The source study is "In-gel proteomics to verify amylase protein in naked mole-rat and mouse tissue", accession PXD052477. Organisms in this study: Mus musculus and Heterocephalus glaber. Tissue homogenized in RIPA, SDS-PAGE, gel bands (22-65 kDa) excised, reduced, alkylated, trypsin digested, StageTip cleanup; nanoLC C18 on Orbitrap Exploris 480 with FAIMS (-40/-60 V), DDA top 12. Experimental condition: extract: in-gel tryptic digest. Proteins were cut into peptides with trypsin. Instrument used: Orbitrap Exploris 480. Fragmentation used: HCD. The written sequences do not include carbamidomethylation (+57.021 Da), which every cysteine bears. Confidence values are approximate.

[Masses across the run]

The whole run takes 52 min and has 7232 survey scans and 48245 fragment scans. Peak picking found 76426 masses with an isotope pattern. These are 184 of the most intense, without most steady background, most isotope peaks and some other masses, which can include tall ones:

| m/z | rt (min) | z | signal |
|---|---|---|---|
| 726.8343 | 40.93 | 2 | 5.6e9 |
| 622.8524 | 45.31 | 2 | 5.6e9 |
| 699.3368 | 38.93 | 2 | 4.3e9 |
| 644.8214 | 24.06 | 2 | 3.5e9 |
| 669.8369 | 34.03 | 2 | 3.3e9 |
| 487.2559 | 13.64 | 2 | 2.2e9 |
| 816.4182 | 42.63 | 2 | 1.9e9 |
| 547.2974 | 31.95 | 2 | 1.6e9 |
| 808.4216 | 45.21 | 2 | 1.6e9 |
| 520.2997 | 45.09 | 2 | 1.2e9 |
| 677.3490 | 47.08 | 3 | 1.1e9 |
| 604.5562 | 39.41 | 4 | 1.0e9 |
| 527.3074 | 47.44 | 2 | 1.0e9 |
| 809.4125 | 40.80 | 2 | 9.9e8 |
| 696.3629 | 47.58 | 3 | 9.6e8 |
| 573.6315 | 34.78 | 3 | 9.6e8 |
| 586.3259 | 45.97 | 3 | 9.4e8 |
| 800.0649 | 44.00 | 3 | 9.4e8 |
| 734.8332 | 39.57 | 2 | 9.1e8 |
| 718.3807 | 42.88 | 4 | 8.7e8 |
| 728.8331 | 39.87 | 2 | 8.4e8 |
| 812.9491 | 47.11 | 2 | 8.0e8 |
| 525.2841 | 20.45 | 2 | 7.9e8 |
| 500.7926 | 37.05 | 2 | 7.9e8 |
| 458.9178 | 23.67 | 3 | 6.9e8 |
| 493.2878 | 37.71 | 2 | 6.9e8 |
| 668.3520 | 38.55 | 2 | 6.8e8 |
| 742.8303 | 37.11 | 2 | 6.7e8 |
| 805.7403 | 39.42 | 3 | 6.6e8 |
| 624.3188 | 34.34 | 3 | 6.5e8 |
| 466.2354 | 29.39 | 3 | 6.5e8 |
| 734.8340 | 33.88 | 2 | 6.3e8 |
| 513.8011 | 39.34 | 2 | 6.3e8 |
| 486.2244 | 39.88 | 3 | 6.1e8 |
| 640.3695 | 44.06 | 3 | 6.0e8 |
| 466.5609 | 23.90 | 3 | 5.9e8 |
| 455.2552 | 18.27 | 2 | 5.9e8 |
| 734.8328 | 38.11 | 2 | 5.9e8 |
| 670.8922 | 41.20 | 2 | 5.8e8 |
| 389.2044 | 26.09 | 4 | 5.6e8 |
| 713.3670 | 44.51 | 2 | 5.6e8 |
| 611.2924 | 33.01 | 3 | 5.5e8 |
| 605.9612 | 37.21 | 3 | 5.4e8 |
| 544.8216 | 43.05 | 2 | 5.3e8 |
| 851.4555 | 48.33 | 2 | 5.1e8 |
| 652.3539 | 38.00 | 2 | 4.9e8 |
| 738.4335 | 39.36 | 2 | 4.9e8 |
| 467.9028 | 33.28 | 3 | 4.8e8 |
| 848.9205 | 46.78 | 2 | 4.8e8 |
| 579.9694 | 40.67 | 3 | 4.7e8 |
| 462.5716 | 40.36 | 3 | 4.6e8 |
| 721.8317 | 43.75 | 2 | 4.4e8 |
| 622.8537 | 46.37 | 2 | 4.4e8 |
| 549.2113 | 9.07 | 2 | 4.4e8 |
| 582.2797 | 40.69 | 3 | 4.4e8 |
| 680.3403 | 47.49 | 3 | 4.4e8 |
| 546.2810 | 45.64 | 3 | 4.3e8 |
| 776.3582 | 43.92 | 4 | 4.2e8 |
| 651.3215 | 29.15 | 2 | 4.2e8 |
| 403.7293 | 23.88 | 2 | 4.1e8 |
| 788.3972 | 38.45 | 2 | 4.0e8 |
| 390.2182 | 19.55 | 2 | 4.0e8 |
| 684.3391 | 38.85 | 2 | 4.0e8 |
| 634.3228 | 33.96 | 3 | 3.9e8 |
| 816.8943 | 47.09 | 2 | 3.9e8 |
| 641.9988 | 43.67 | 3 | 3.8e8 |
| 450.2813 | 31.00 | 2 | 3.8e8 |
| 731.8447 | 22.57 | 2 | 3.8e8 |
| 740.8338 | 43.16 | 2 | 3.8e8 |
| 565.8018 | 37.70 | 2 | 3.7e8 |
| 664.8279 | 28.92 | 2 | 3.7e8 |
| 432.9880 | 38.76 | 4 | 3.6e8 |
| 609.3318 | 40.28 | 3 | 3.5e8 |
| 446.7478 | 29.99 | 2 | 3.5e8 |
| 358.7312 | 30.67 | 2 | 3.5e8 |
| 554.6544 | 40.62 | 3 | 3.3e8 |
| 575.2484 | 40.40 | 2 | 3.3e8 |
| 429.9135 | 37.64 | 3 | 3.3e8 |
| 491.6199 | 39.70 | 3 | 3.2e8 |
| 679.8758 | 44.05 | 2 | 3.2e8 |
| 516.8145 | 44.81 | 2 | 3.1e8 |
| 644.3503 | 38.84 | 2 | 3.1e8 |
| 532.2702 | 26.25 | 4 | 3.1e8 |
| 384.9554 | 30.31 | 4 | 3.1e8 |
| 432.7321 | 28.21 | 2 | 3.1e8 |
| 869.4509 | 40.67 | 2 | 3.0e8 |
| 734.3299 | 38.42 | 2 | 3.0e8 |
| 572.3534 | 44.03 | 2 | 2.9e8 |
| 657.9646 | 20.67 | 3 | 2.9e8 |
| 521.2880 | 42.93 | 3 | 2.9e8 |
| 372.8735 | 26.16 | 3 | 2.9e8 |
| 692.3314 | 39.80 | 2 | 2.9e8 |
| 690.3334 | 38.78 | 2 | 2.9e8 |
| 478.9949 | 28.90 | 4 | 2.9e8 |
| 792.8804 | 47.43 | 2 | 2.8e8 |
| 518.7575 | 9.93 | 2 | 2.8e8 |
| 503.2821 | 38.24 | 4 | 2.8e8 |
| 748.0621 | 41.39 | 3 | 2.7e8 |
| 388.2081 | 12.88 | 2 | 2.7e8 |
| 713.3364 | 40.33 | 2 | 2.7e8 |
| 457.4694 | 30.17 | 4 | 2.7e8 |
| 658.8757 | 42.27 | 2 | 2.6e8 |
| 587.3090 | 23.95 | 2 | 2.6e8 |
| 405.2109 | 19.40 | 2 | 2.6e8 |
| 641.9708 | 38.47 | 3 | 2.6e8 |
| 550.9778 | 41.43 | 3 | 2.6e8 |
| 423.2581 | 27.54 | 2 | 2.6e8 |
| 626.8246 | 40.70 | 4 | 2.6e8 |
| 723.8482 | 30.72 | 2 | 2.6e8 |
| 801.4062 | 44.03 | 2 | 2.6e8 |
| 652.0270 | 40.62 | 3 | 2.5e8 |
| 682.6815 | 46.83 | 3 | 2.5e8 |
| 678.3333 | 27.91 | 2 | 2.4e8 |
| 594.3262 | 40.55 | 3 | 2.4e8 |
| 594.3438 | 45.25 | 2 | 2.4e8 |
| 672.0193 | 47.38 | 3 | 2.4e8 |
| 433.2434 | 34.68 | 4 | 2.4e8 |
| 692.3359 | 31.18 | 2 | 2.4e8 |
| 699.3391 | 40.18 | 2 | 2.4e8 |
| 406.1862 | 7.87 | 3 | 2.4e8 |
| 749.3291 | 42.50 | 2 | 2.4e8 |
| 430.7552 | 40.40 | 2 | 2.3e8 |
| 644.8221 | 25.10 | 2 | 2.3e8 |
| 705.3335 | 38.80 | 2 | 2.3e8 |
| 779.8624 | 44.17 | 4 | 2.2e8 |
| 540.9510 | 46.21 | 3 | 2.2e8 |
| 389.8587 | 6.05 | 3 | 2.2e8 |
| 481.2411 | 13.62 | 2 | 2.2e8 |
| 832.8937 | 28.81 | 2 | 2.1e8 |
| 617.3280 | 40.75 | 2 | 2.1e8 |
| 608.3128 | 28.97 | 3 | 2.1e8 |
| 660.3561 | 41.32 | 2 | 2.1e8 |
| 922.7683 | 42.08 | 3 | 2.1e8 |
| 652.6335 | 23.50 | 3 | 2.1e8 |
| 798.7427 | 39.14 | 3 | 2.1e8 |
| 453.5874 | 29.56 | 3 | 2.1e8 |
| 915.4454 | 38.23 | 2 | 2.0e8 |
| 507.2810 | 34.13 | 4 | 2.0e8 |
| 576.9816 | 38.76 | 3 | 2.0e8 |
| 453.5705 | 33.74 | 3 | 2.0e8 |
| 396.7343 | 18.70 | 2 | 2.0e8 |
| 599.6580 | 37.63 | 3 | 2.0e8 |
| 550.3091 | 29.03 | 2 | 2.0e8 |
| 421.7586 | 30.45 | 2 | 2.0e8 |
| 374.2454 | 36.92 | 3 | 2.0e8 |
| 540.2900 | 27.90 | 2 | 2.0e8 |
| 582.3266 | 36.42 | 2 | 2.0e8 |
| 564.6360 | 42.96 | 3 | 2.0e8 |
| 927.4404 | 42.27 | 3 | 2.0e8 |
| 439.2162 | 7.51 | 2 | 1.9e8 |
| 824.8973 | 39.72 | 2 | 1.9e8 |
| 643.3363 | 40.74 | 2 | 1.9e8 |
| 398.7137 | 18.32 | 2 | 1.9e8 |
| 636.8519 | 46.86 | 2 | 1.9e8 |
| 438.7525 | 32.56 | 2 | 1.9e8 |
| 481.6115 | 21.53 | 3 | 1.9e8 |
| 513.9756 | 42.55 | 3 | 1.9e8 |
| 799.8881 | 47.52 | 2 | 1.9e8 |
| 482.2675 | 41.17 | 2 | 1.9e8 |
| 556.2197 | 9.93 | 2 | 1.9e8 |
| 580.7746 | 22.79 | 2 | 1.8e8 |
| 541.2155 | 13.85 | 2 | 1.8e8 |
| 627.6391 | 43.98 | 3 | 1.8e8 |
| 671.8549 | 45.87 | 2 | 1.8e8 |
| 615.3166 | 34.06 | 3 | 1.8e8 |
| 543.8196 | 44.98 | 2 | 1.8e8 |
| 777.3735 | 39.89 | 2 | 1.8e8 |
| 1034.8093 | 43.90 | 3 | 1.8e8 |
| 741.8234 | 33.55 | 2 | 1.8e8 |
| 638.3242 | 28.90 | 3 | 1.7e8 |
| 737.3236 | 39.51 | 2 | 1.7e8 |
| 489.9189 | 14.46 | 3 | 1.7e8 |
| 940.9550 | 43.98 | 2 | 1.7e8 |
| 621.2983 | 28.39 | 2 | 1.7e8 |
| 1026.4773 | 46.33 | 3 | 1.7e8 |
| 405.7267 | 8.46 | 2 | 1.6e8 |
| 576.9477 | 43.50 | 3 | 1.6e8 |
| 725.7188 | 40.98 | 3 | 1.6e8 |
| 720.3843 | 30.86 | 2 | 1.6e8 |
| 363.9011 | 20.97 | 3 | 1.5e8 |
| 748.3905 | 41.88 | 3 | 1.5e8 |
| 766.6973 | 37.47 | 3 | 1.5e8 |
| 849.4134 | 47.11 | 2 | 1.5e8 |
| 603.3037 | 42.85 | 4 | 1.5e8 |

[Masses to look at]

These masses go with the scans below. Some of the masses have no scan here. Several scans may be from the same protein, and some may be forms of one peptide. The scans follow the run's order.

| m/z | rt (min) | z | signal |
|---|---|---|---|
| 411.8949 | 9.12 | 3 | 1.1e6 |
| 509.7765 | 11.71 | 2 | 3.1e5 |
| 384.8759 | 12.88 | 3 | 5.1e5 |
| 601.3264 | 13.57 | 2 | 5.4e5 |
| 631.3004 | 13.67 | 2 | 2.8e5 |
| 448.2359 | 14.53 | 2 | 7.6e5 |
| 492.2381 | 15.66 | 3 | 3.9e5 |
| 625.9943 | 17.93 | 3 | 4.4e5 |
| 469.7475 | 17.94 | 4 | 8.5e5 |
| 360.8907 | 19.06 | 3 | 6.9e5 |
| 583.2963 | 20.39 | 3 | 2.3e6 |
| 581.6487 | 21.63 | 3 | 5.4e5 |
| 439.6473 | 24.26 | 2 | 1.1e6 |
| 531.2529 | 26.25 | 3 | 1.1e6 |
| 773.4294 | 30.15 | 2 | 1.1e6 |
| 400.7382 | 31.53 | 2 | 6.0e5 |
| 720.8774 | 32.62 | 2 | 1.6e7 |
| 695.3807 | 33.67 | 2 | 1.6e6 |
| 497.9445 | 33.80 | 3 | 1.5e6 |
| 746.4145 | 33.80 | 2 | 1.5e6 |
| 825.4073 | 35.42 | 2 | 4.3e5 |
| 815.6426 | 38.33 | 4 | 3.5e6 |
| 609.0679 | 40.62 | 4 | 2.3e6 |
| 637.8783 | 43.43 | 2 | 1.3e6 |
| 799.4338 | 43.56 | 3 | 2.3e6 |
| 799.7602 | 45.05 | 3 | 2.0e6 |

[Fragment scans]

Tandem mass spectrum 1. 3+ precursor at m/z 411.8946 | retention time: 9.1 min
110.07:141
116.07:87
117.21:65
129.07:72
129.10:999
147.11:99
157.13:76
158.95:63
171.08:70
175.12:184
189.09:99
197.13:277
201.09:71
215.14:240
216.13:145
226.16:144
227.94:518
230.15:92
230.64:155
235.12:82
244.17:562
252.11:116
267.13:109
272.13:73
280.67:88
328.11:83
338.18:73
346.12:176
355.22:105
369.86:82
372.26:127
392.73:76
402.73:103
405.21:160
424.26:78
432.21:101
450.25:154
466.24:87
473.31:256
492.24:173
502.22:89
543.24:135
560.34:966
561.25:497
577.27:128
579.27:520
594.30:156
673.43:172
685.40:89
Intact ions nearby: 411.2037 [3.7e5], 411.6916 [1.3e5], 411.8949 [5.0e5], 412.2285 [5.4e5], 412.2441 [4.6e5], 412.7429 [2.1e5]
Ions assigned: 147.11 y1 +K | 244.17 y2 +P | 372.26 y3 +K | 473.31 y4 +T | 560.34 y5 +S | 280.67 y5(2+) | 673.43 y6 +I | 216.13 b2 +SK | 432.21 b4 +DT | 561.25 b5 +E | 129.10 y1-18 | 226.16 y2-18 | 392.73 y7-18(2+) | 543.24 b5-18 | 346.12 internal DTE
Suggested sequence: SKDTEISTKPK [99%]

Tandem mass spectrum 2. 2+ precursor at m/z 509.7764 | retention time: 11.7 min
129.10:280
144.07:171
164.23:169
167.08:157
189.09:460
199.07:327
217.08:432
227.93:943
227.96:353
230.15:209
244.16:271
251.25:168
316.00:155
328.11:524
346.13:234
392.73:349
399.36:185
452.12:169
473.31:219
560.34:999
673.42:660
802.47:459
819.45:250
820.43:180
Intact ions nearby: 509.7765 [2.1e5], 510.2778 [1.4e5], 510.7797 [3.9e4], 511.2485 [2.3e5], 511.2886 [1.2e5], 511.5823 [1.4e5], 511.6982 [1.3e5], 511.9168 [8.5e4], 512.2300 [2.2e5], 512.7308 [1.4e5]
Relative to scan 1, the neutral mass is about 215.12 Da lighter. Recurring here: scan 1's y2, y4, y5 and y6. Moved by the same mass: scan 1's b4 to 217.08 (b2 here), b5 to 346.13 (b3 here).
Ions assigned: 244.16 y2 +PK | 473.31 y4 +TK | 560.34 y5 +S | 673.42 y6 +I | 802.47 y7 +E | 217.08 b2 +DT | 346.13 b3 +E | 129.10 y1-18 | 392.73 y7-18(2+) | 199.07 b2-18 | 328.11 b3-18 | 189.09 a2 | 230.15 internal TK
Suggested sequence: DTEISTKPK [99%]

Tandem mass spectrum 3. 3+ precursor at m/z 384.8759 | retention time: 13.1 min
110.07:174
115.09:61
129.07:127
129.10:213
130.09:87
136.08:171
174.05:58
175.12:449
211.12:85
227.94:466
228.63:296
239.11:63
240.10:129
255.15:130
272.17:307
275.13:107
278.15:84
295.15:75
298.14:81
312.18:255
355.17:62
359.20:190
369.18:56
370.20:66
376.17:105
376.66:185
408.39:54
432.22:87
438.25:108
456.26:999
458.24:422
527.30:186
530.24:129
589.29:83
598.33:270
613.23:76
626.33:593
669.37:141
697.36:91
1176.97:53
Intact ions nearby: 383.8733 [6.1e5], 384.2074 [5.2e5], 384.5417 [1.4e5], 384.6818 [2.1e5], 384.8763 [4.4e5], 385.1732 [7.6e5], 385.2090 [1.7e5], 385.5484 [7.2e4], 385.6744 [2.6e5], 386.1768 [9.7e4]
Ions assigned: 175.12 y1 +R | 272.17 y2 +P | 359.20 y3 +S | 456.26 y4 +P | 228.63 y4(2+) | 527.30 y5 +A | 598.33 y6 +A | 458.24 b4 | 278.15 b5(2+) +P | 626.33 b6 +A | 697.36 b7 +A | 255.15 y2-17 | 438.25 y4-18 | 432.22 b9-18(2+) | 669.37 a7 | 298.14 internal AEP | 369.18 internal AEPA
Suggested sequence: TRAEPAAPSPR [99%]

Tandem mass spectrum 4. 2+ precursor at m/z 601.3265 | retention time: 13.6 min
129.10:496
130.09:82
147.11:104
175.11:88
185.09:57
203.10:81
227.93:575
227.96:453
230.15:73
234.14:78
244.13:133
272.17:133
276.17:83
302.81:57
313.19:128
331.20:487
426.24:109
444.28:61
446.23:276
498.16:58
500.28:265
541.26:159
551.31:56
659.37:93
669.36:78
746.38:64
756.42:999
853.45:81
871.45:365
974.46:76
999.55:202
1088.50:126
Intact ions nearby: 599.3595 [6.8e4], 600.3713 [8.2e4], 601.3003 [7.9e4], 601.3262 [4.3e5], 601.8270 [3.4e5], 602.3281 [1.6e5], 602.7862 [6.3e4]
Ions assigned: 147.11 y1 +K | 234.14 y2 +S | 444.28 y4 +LP | 659.37 y6 +SQ | 756.42 y7 +P | 999.55 y9 +KD | 500.28 y9(2+) | 203.10 b2 +TT | 331.20 b3 +K | 446.23 b4 +D | 871.45 b8 | 129.10 y1-18 | 130.09 y1-17 | 185.09 b2-18 | 313.19 b3-18 | 853.45 b8-18 | 175.11 a2 | 230.15 internal TK | 244.13 internal KD | 426.24 internal PSQL
Suggested sequence: TTKDPSQLPSK [99%]

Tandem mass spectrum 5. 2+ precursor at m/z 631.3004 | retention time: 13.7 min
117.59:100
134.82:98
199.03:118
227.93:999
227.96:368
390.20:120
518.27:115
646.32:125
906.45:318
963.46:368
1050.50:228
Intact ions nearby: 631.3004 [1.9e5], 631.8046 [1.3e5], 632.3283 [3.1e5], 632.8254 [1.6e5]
Ions assigned: 390.20 y3 +SQR | 518.27 y4 +Q | 646.32 y5 +Q | 906.45 y7 +PY | 963.46 y8 +G | 1050.50 y9 +S
Suggested sequence: GGPSGPYQQSQR [99%]

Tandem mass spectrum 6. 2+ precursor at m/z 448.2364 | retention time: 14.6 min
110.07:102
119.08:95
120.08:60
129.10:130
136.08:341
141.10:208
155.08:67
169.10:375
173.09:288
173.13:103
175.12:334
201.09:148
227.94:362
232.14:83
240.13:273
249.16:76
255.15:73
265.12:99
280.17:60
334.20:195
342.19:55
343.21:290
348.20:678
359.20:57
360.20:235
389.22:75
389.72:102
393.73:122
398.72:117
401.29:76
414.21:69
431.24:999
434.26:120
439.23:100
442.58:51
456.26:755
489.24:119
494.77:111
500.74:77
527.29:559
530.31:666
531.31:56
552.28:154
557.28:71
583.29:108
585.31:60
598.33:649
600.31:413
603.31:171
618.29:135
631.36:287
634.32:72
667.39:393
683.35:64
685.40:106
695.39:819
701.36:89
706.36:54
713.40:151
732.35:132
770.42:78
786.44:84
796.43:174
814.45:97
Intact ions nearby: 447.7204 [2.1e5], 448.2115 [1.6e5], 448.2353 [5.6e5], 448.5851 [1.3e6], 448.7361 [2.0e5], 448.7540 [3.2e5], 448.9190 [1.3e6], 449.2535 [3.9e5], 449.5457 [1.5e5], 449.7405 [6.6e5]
Against scan 3, this peptide measures about 257.15 Da lighter. The peaks in common include that scan's y1, y3, y4, y5 and y6. Shifted by that mass: that scan's b4 to 201.09 (b2 here).
Ions assigned: 175.12 y1 +R | 359.20 y3 +SP | 456.26 y4 +P | 527.29 y5 +A | 598.33 y6 +A | 695.39 y7 +P | 348.20 y7(2+) | 201.09 b2 +AE | 255.15 y2-17 | 173.09 a2 | 439.23 precursor-18(2+) | 240.13 internal PAA
Suggested sequence: AEPAAPSPR [99%]

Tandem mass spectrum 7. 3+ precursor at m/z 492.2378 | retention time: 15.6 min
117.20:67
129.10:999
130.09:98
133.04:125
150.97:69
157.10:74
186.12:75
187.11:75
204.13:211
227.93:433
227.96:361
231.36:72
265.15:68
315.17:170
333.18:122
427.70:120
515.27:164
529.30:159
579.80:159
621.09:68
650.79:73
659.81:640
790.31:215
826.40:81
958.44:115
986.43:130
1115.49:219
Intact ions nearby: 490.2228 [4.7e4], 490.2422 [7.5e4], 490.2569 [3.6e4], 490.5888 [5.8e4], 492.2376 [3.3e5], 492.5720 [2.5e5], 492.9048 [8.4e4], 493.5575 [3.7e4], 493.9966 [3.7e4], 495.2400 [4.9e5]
Ions assigned: 204.13 y2 +GK | 333.18 y3 +E | 529.30 y5 +PV | 265.15 y5(2+) | 515.27 y10(2+) | 579.80 y11(2+) +E | 659.81 y12(2+) +C | 157.10 b2 +GV | 130.09 y1-17 | 186.12 y2-18 | 187.11 y2-17 | 315.17 y3-18 | 650.79 y12-18(2+) | 129.10 a2 | 133.04 C(cam) immonium
Suggested sequence: GVCESDRAAPVEGK [90%]

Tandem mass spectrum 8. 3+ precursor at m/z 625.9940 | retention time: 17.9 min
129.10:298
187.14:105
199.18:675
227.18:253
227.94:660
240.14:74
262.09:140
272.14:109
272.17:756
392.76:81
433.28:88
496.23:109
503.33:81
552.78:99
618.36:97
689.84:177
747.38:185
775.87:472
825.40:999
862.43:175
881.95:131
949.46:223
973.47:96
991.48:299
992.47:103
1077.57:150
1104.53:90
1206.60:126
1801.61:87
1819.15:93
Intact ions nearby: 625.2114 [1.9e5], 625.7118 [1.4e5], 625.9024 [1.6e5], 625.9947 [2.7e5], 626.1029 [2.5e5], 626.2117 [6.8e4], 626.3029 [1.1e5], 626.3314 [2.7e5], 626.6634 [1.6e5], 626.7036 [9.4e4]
Ions assigned: 433.28 y4 | 949.46 y9 | 1077.57 y10 +K | 1206.60 y11 +E | 689.84 y13(2+) +AT | 775.87 y15(2+) +GD | 825.40 y16(2+) +V | 881.95 y17(2+) +I | 227.18 b2 +II | 129.10 y1-18 | 199.18 a2
Suggested sequence: IIVGDATEKGESQDASKK [90%]

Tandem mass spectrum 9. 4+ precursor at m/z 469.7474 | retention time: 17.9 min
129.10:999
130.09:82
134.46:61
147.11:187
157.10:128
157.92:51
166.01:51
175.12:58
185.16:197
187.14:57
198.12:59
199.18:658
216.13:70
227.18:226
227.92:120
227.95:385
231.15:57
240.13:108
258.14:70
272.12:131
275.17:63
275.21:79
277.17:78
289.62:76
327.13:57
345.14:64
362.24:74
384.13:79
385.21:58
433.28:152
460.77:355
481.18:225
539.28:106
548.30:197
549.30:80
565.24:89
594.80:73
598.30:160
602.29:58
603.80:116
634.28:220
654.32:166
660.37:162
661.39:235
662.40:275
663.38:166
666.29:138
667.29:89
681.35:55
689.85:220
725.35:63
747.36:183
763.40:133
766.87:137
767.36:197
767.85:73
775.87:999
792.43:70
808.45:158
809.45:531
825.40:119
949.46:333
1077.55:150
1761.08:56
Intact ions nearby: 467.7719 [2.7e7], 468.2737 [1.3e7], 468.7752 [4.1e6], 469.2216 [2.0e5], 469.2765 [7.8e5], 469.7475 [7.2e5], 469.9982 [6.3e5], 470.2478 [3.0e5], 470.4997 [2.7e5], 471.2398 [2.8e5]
Same neutral mass as scan 8, at another charge and at about the same time. The peaks in common include that scan's b2, y4, y9, y10, y13(2+), y15(2+) and y16(2+).
Ions assigned: 147.11 y1 +K | 275.21 y2 +K | 362.24 y3 +S | 433.28 y4 +A | 548.30 y5 +D | 763.40 y7 +SQ | 949.46 y9 +GE | 1077.55 y10 +K | 539.28 y10(2+) | 603.80 y11(2+) +E | 654.32 y12(2+) +T | 689.85 y13(2+) +A | 747.36 y14(2+) +D | 775.87 y15(2+) +G | 825.40 y16(2+) +V | 227.18 b2 +II | 129.10 y1-18 | 130.09 y1-17 | 594.80 y11-18(2+) | 766.87 y15-18(2+) | 767.36 y15-17(2+) | 199.18 a2 | 157.10 internal VG | 198.12 internal SK-18 | 216.13 internal SK | 240.13 internal EK-18 | 258.14 internal EK | 272.12 internal VGD | 327.13 internal ESQ-18 | 345.14 internal ESQ | 385.21 internal IVGD
Suggested sequence: IIVGDATEKGESQDASKK [99%]

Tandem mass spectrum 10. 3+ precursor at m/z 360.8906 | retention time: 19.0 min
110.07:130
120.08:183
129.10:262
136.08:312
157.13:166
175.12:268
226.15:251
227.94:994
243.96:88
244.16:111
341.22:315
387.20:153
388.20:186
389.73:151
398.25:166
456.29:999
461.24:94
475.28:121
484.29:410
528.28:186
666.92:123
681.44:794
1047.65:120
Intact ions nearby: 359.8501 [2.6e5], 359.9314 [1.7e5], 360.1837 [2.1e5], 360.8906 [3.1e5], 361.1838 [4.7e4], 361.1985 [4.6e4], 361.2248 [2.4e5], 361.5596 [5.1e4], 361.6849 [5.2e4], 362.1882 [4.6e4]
Ions assigned: 175.12 y1 +R | 456.29 y4 +PAI | 681.44 y6 +PK | 341.22 y6(2+) | 398.25 y7(2+) +N | 484.29 y9(2+) +AT | 389.73 y7-17(2+) | 475.28 y9-18(2+) | 157.13 a2 | 226.15 internal PK
Suggested sequence: LATNPKPAIR [90%]

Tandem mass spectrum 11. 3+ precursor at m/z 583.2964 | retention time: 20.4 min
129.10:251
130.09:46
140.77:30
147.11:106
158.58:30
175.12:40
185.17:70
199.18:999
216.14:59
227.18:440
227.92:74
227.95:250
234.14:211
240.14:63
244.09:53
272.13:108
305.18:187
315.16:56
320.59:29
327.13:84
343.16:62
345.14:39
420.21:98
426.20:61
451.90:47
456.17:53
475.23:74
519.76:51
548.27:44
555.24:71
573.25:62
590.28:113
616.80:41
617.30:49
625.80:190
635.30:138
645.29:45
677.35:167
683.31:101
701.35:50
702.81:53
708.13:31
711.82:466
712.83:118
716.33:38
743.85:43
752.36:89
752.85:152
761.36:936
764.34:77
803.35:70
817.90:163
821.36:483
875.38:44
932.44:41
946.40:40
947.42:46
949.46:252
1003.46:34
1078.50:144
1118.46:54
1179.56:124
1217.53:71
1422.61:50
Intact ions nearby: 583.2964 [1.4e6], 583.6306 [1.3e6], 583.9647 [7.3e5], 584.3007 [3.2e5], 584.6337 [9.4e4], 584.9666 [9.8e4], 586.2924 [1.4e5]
Relative to scan 8, this peptide measures about 128.09 Da lighter. Shared peaks include scan 8's b2. Moved by the same mass, divided by the ion's charge: scan 8's y4 to 305.18 (y3 here), y9 to 821.36 (y8 here), y10 to 949.46 (y9 here), y11 to 1078.50 (y10 here), y13(2+) to 625.80 (y12(2+) here).
Ions assigned: 147.11 y1 +K | 234.14 y2 +S | 305.18 y3 +A | 420.21 y4 +D | 548.27 y5 +Q | 635.30 y6 +S | 764.34 y7 +E | 821.36 y8 +G | 949.46 y9 +K | 475.23 y9(2+) | 1078.50 y10 +E | 1179.56 y11 +T | 590.28 y11(2+) | 625.80 y12(2+) +A | 683.31 y13(2+) +D | 711.82 y14(2+) +G | 761.36 y15(2+) +V | 817.90 y16(2+) +I | 227.18 b2 +II | 129.10 y1-18 | 130.09 y1-17 | 216.14 y2-18 | 617.30 y6-18 | 803.35 y8-18 | 932.44 y9-17 | 616.80 y12-18(2+) | 702.81 y14-18(2+) | 752.36 y15-18(2+) | 752.85 y15-17(2+) | 199.18 a2 | 244.09 internal QD | 272.13 internal VGD | 315.16 internal EKG | 327.13 internal ESQ-18 | 343.16 internal VGDA | 345.14 internal ESQ
Suggested sequence: IIVGDATEKGESQDASK [99%]

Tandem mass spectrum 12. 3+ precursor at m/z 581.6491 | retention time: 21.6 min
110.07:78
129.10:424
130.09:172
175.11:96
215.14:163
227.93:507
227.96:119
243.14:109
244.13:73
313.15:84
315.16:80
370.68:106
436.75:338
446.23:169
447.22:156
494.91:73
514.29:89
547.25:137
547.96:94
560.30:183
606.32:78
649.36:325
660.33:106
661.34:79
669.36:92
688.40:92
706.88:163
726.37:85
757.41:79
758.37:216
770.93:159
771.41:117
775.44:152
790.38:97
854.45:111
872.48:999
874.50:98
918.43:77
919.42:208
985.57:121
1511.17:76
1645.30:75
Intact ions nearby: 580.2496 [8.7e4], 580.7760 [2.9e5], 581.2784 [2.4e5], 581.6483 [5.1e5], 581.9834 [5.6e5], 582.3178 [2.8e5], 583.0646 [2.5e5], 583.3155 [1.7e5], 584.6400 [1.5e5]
Relative to scan 4, this peptide measures about 541.29 Da heavier. The peaks in common include that scan's b4. Shifted by that mass, divided by the ion's charge: that scan's y1 to 688.40 (y6 here), y2 to 775.44 (y7 here), y4 to 985.57 (y9 here), y9(2+) to 770.93 (y14(2+) here).
Ions assigned: 447.22 y4 | 560.30 y5 +L | 688.40 y6 +K | 775.44 y7 +S | 872.48 y8 +P | 436.75 y8(2+) | 985.57 y9 +L | 649.36 y12(2+) +PSQ | 706.88 y13(2+) +D | 770.93 y14(2+) +K | 514.29 y14(3+) | 547.96 y15(3+) +T | 446.23 b4 | 758.37 b7 +PSQ | 129.10 y1-18 | 130.09 y1-17 | 757.41 y7-18 | 370.68 b7-18(2+) | 175.11 a2 | 244.13 internal KD | 313.15 internal PSQ
Suggested sequence: TTKDPSQLPSKLGNEK [99%]

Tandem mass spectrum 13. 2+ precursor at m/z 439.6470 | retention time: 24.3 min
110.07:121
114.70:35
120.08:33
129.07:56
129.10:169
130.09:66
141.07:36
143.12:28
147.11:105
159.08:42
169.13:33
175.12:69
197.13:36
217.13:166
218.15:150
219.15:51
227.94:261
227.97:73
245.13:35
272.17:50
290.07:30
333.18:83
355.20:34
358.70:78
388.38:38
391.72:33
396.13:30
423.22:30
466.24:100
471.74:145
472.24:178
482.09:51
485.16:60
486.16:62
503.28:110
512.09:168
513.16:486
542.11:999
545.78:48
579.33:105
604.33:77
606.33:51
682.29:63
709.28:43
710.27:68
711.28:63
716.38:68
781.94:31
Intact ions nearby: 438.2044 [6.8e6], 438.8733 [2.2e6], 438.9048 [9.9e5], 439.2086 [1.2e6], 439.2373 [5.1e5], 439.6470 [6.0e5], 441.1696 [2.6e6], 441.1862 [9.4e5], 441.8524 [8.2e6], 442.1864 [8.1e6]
Ions assigned: none made
Suggested sequence: none found

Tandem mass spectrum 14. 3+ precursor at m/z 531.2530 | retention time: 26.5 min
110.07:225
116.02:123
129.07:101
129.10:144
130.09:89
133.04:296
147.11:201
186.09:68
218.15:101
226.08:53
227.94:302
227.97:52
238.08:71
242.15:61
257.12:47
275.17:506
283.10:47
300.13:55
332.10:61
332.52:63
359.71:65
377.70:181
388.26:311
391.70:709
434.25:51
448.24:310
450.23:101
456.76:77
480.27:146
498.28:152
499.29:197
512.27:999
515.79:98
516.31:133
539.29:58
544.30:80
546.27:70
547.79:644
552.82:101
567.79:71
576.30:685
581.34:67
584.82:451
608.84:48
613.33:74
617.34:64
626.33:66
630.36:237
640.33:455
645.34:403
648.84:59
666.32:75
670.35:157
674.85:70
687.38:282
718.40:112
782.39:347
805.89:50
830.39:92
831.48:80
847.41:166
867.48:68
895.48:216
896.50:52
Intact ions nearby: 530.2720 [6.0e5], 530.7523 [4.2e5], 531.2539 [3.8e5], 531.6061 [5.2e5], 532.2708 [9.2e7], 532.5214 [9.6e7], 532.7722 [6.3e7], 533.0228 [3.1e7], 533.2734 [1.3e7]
Ions assigned: none made
Suggested sequence: unknown

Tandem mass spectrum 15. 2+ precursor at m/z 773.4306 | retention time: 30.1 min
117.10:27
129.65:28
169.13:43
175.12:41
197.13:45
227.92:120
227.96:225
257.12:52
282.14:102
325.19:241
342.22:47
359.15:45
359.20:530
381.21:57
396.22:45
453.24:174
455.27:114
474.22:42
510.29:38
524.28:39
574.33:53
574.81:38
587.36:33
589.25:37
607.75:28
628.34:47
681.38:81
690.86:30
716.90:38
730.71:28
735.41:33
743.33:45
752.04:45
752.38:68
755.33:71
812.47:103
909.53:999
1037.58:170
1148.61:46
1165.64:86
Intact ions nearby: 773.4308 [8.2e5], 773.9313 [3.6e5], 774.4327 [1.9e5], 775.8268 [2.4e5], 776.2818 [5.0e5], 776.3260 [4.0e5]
Ions assigned: 175.12 y1 +R | 587.36 y6 | 812.47 y8 +PQ | 909.53 y9 +P | 455.27 y9(2+) | 1037.58 y10 +Q | 1165.64 y11 +Q | 681.38 y13(2+) +PV | 716.90 y14(2+) +A | 282.14 b3 +[Acetyl]-AAP | 381.21 b4 +V | 1148.61 y11-17 | 574.81 y11-17(2+) | 169.13 internal PV-28 | 197.13 internal PV | 257.12 internal QQ | 325.19 internal PVQ | 396.22 internal APVQ | 453.24 internal PVQQ
Suggested sequence: [Acetyl]-AAPVQQPPQLGGGKR [99%]

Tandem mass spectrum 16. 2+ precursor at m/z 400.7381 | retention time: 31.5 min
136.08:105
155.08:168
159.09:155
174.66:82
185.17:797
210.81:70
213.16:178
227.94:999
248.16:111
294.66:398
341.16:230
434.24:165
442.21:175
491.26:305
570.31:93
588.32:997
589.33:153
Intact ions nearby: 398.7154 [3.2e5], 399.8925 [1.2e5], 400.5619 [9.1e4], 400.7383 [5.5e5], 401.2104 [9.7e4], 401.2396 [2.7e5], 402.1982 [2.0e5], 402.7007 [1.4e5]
Ions assigned: 248.16 y2 +TK | 434.24 y3 +W | 491.26 y4 +G | 588.32 y5 +P | 294.66 y5(2+) | 213.16 b2 +LV | 570.31 y5-18 | 185.17 a2 | 155.08 internal PG | 341.16 internal PGW | 442.21 internal PGWT | 159.09 W immonium
Suggested sequence: LVPGWTK [98%]

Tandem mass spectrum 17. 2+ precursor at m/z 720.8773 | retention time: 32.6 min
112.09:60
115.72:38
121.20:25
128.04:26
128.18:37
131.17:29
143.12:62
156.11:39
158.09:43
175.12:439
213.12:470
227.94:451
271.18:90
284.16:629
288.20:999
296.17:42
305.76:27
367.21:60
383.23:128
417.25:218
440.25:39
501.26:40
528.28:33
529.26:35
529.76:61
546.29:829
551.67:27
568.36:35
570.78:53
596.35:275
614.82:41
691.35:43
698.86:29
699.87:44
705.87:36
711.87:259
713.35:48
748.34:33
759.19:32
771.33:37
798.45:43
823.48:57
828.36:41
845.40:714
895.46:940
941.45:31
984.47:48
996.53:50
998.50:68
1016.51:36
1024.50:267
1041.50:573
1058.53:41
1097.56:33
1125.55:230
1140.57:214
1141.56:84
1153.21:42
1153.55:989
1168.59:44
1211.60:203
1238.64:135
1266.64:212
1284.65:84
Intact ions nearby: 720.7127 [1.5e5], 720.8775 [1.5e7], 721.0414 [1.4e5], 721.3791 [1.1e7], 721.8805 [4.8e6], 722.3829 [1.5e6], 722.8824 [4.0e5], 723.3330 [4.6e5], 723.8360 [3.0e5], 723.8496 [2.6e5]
Ions assigned: none made
Suggested sequence: no reliable match

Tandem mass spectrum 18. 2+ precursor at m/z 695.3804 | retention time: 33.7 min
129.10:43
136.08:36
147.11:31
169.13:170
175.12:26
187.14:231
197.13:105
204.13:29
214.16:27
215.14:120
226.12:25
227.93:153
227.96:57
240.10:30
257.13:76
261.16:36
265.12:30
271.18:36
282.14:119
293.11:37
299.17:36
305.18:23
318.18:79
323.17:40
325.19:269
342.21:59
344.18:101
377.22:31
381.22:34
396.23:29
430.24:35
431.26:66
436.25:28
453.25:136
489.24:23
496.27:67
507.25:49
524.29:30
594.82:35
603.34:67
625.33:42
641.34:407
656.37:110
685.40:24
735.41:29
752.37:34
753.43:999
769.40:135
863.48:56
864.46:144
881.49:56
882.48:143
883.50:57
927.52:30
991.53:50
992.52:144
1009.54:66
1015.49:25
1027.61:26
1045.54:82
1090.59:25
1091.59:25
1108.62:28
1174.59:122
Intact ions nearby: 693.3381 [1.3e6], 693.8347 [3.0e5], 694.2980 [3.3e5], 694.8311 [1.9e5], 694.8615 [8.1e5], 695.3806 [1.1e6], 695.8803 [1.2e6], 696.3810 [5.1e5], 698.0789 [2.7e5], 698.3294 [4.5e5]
Against scan 15, this peptide measures about 156.10 Da lighter. Recurring here: scan 15's b3 and b4. Moved by the same mass, divided by the ion's charge: scan 15's y6 to 431.26 (y5 here), y8 to 656.37 (y7 here), y9 to 753.43 (y8 here), y9(2+) to 377.22 (y8(2+) here), y10 to 881.49 (y9 here).
Ions assigned: 147.11 y1 +K | 204.13 y2 +G | 261.16 y3 +G | 318.18 y4 +G | 431.26 y5 +L | 656.37 y7 +PQ | 753.43 y8 +P | 377.22 y8(2+) | 881.49 y9 +Q | 1009.54 y10 +Q | 1108.62 y11 +V | 603.34 y12(2+) +P | 282.14 b3 +[Acetyl]-AAP | 381.22 b4 +V | 129.10 y1-18 | 864.46 y9-17 | 992.52 y10-17 | 1091.59 y11-17 | 594.82 y12-17(2+) | 299.17 internal QLG | 323.17 internal QPP | 325.19 internal PVQ | 396.23 internal APVQ | 436.25 internal PPQL | 453.25 internal PVQQ
Suggested sequence: [Acetyl]-AAPVQQPPQLGGGK [99%]
Further peaks fit a co-eluting peptide: TIEYLQPNPASR [z=2] - 175.12 y1 | 215.14 b2 | 344.18 b3 | 430.24 y4 | 507.25 b4 | 641.34 y6 | 769.40 y7 | 882.48 y8 | 1174.59 y10

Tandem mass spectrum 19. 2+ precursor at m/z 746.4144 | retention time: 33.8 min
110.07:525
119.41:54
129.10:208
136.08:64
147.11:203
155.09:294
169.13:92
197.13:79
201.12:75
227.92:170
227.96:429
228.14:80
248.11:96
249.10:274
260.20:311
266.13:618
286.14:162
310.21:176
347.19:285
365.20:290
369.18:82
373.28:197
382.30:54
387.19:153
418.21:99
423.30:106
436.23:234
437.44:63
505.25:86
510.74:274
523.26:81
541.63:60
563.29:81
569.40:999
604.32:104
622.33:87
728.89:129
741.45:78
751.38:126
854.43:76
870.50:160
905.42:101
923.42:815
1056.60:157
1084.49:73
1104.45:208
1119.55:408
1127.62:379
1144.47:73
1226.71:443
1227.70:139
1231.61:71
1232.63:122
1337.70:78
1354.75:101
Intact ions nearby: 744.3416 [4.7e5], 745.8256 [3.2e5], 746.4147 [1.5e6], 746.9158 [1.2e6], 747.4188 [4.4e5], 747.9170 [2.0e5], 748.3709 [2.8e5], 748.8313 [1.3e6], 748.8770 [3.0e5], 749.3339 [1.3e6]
Ions assigned: 147.11 y1 +K | 260.20 y2 +L | 373.28 y3 +I | 569.40 y5 +PV | 741.45 y7 +GD | 870.50 y8 +E | 1056.60 y10 +SV | 1127.62 y11 +A | 1226.71 y12 +V | 1354.75 y13 +Q | 266.13 b2 +HQ | 365.20 b3 +V | 436.23 b4 +A | 523.26 b5 +S | 622.33 b6 +V | 751.38 b7 +E | 923.42 b9 +GD | 510.74 b10(2+) +P | 1119.55 b11 +V | 1232.63 b12 +I | 129.10 y1-18 | 248.11 b2-18 | 249.10 b2-17 | 347.19 b3-18 | 418.21 b4-18 | 505.25 b5-18 | 604.32 b6-18 | 905.42 b9-18 | 169.13 internal PV-28 | 197.13 internal PV | 228.14 internal QV | 286.14 internal VEG | 310.21 internal PVI | 369.18 internal GDPV | 387.19 internal ASVE | 423.30 internal PVIL | 110.07 H immonium
Suggested sequence: HQVASVEGDPVILK [99%]

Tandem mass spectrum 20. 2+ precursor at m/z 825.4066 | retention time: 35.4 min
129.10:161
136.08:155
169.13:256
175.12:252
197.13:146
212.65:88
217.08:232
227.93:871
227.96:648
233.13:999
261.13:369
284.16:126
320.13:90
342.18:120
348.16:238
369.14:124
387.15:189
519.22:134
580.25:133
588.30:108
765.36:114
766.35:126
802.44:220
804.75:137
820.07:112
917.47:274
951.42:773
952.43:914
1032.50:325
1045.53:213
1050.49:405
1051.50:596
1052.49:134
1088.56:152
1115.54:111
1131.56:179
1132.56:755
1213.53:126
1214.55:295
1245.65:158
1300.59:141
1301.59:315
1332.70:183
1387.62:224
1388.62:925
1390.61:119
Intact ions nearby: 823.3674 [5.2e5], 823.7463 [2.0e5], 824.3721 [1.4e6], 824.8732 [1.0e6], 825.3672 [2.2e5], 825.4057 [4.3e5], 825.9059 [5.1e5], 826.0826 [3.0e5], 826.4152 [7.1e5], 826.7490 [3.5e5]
Ions assigned: 175.12 y1 +R | 588.30 y5 | 802.44 y7 +TL | 917.47 y8 +D | 1045.53 y9 +Q | 1132.56 y10 +S | 1245.65 y11 +L | 217.08 b2 +SE | 1115.54 y10-17 | 387.15 b4-18
Suggested sequence: SETSLSQDTLNGELR [98%]
Further peaks fit a co-eluting peptide: M[Oxidation]ISSYVGENAEFER [z=2] - 261.13 b2 | 348.16 b3 | 951.42 y8 | 1050.49 y9 | 1300.59 y11

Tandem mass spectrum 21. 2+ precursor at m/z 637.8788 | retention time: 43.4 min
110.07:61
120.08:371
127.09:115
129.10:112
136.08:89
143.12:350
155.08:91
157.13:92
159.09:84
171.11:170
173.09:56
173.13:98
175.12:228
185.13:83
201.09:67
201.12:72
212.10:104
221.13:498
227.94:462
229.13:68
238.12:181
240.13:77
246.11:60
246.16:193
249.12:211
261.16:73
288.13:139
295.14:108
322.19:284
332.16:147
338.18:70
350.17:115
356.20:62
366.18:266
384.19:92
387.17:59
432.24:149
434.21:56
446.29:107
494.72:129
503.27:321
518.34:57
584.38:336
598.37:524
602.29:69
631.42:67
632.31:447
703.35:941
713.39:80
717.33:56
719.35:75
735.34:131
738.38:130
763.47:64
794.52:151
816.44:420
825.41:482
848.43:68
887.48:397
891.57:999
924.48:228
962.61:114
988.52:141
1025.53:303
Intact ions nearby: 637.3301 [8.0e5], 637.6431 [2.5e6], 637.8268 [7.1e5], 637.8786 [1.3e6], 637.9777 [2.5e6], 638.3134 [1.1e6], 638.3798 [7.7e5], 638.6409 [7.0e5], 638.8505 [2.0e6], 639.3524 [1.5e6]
Ions assigned: 261.16 y2 +NK | 584.38 y5 +PLL | 794.52 y7 +PL | 891.57 y8 +P | 446.29 y8(2+) | 962.61 y9 +A | 155.08 b2 +GP | 212.10 b3 +G | 384.19 b5 +TA | 129.10 y1-18 | 295.14 b4-18 | 366.18 b5-18 | 127.09 a2 | 356.20 a5 | 518.34 internal PPLPL | 631.42 internal PPLPLL
Suggested sequence: GPGTAPPLPLLNK [99%]

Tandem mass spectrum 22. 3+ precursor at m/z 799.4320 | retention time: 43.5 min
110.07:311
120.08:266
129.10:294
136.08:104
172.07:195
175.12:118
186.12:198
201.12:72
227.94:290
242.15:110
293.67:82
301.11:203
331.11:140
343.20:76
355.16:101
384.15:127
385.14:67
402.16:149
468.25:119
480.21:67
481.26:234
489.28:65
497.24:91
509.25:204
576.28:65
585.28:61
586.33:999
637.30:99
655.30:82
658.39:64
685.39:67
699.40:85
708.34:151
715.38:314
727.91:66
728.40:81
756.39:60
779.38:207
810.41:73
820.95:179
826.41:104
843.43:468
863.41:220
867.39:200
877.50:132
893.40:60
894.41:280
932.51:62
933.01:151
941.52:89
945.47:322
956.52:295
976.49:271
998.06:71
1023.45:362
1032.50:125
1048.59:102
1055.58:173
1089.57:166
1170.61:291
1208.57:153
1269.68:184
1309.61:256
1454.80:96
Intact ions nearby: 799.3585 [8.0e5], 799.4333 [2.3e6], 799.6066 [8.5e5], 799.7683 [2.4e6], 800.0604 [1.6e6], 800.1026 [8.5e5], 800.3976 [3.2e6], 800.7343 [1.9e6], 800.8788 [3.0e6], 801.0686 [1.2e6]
Ions assigned: 175.12 y1 +R | 489.28 y5 | 586.33 y6 +P | 293.67 y6(2+) | 715.38 y7 +E | 956.52 y9 +IQ | 1055.58 y10 +V | 1170.61 y11 +D | 1269.68 y12 +V | 699.40 y13(2+) +K | 1454.80 y14 +G | 727.91 y14(2+) | 820.95 y16(2+) +SV | 877.50 y17(2+) +I | 941.52 y18(2+) +Q | 998.06 y19(2+) +L | 1048.59 y20(2+) +T | 172.07 b2 +NG | 301.11 b3 +E | 402.16 b4 +T | 756.39 b7 +LQI | 843.43 b8 +S | 932.51 y18-18(2+) | 933.01 y18-17(2+) | 384.15 b4-18 | 385.14 b4-17 | 497.24 b5-18 | 186.12 internal GK | 201.12 internal IS | 242.15 internal LQ | 343.20 internal TLQ | 355.16 internal QEP | 468.25 internal IQEP
Suggested sequence: NGETLQISVGKVDVIQEPGLSGR [99%]

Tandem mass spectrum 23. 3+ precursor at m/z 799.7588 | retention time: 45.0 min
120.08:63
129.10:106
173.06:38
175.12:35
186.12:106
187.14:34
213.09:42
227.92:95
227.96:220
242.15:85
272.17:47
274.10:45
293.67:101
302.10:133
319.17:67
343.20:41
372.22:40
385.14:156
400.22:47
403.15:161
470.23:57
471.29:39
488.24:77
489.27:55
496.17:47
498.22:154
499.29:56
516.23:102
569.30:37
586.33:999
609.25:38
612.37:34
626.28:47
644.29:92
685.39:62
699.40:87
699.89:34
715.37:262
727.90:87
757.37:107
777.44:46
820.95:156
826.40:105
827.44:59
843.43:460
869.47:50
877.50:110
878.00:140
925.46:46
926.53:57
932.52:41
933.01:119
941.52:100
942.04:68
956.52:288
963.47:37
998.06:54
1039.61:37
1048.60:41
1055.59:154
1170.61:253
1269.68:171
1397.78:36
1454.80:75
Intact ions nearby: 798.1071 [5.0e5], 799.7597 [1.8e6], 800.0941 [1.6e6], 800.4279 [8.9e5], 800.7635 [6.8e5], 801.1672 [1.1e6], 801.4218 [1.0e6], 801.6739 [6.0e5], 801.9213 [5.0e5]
Relative to scan 22, the neutral mass is about 0.98 Da heavier. Recurring here: that scan's y13(2+), y14, y14(2+), y16(2+), y17(2+), y18(2+), y19(2+) and y20(2+). Shifted by that mass: scan 22's b2 to 173.06, b3 to 302.10, b4 to 403.15, b7 to 757.37.
Ions assigned: 175.12 y1 +R | 319.17 y3 +SG | 489.27 y5 +GL | 586.33 y6 +P | 293.67 y6(2+) | 715.37 y7 +E | 843.43 y8 +Q | 956.52 y9 +I | 1055.59 y10 +V | 1170.61 y11 +D | 1269.68 y12 +V | 1397.78 y13 +K | 699.40 y13(2+) | 1454.80 y14 +G | 727.90 y14(2+) | 777.44 y15(2+) +V | 820.95 y16(2+) +S | 877.50 y17(2+) +I | 941.52 y18(2+) +Q | 998.06 y19(2+) +L | 1048.60 y20(2+) +T | 173.06 b2 +N[Deamidated]G | 302.10 b3 +E | 403.15 b4 +T | 516.23 b5 +L | 644.29 b6 +Q | 757.37 b7 +I | 569.30 y6-17 | 932.52 y18-18(2+) | 933.01 y18-17(2+) | 385.14 b4-18 | 498.22 b5-18 | 626.28 b6-18 | 826.40 b8-18 | 925.46 b9-18 | 274.10 a3 | 488.24 a5 | 186.12 internal GK | 242.15 internal LQ | 343.20 internal TLQ | 372.22 internal SVGK | 400.22 internal GKVD | 878.00 y17(2+) iso1
Suggested sequence: N[Deamidated]GETLQISVGKVDVIQEPGLSGR [99%]

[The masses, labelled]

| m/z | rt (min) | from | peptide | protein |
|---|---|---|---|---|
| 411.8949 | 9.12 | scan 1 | SKDTEISTKPK | Rtn1 |
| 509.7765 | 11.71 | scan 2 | DTEISTKPK | Rtn1 |
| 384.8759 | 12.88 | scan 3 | TRAEPAAPSPR | Rtn1 |
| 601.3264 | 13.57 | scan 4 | TTKDPSQLPSK | THUMPD1 |
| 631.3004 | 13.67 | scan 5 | GGPSGPYQQSQR | Ears2 |
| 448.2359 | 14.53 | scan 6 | AEPAAPSPR | Rtn1 |
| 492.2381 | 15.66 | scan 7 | GVCESDRAAPVEGK | Rtn1 |
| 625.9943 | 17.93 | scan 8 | IIVGDATEKGESQDASKK | Rbm17 |
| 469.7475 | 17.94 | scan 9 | IIVGDATEKGESQDASKK | Rbm17 |
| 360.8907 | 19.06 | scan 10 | LATNPKPAIR | Ears2 |
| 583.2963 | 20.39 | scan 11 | IIVGDATEKGESQDASK | Rbm17 |
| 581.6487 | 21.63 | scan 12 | TTKDPSQLPSKLGNEK | THUMPD1 |
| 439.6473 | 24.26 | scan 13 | unassigned | - |
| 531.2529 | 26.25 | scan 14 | unassigned | - |
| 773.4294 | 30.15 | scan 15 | [Acetyl]-AAPVQQPPQLGGGKR | THUMPD1 |
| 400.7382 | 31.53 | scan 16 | LVPGWTK | Idh2 |
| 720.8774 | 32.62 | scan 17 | unassigned | - |
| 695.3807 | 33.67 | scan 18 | [Acetyl]-AAPVQQPPQLGGGK | THUMPD1 |
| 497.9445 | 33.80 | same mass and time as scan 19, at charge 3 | HQVASVEGDPVILK | Ears2 |
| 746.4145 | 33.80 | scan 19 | HQVASVEGDPVILK | Ears2 |
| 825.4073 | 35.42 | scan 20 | SETSLSQDTLNGELR | Ears2 |
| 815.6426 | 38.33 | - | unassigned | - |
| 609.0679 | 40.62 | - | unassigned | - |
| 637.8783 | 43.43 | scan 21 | GPGTAPPLPLLNK | Rtn1 |
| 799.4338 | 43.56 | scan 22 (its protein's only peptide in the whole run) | NGETLQISVGKVDVIQEPGLSGR | Tmx4 (rests on one peptide) |
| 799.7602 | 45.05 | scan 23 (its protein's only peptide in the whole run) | N[Deamidated]GETLQISVGKVDVIQEPGLSGR | Tmx4 (rests on one peptide) |

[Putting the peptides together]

- Scans 1, 2, 3, 6, 7 and 21: 6 peptides of Reticulon (Rtn1, A0AAX6NV47, Heterocephalus glaber). These scans cover residues 224-248, 509-519 and 580-592 of its 782 residues.
- Scans 4, 12, 15 and 18: 4 peptides of THUMP domain-containing protein 1 (THUMPD1, G5BVA0, Heterocephalus glaber). These scans cover residues 2-16 and 269-284 of its 354 residues.
- Scans 5, 10, 19 and 20: 4 peptides of Nondiscriminating glutamyl-tRNA synthetase EARS2, mitochondrial (Ears2, A0AAX6PNQ9, Heterocephalus glaber). These scans cover residues 109-120, 179-188, 208-221 and 456-470 of its 523 residues.
- Scans 8, 9 and 11: 2 peptides of Splicing factor 45 (Rbm17, G5BP94, Heterocephalus glaber). These scans cover residues 277-294 of its 405 residues.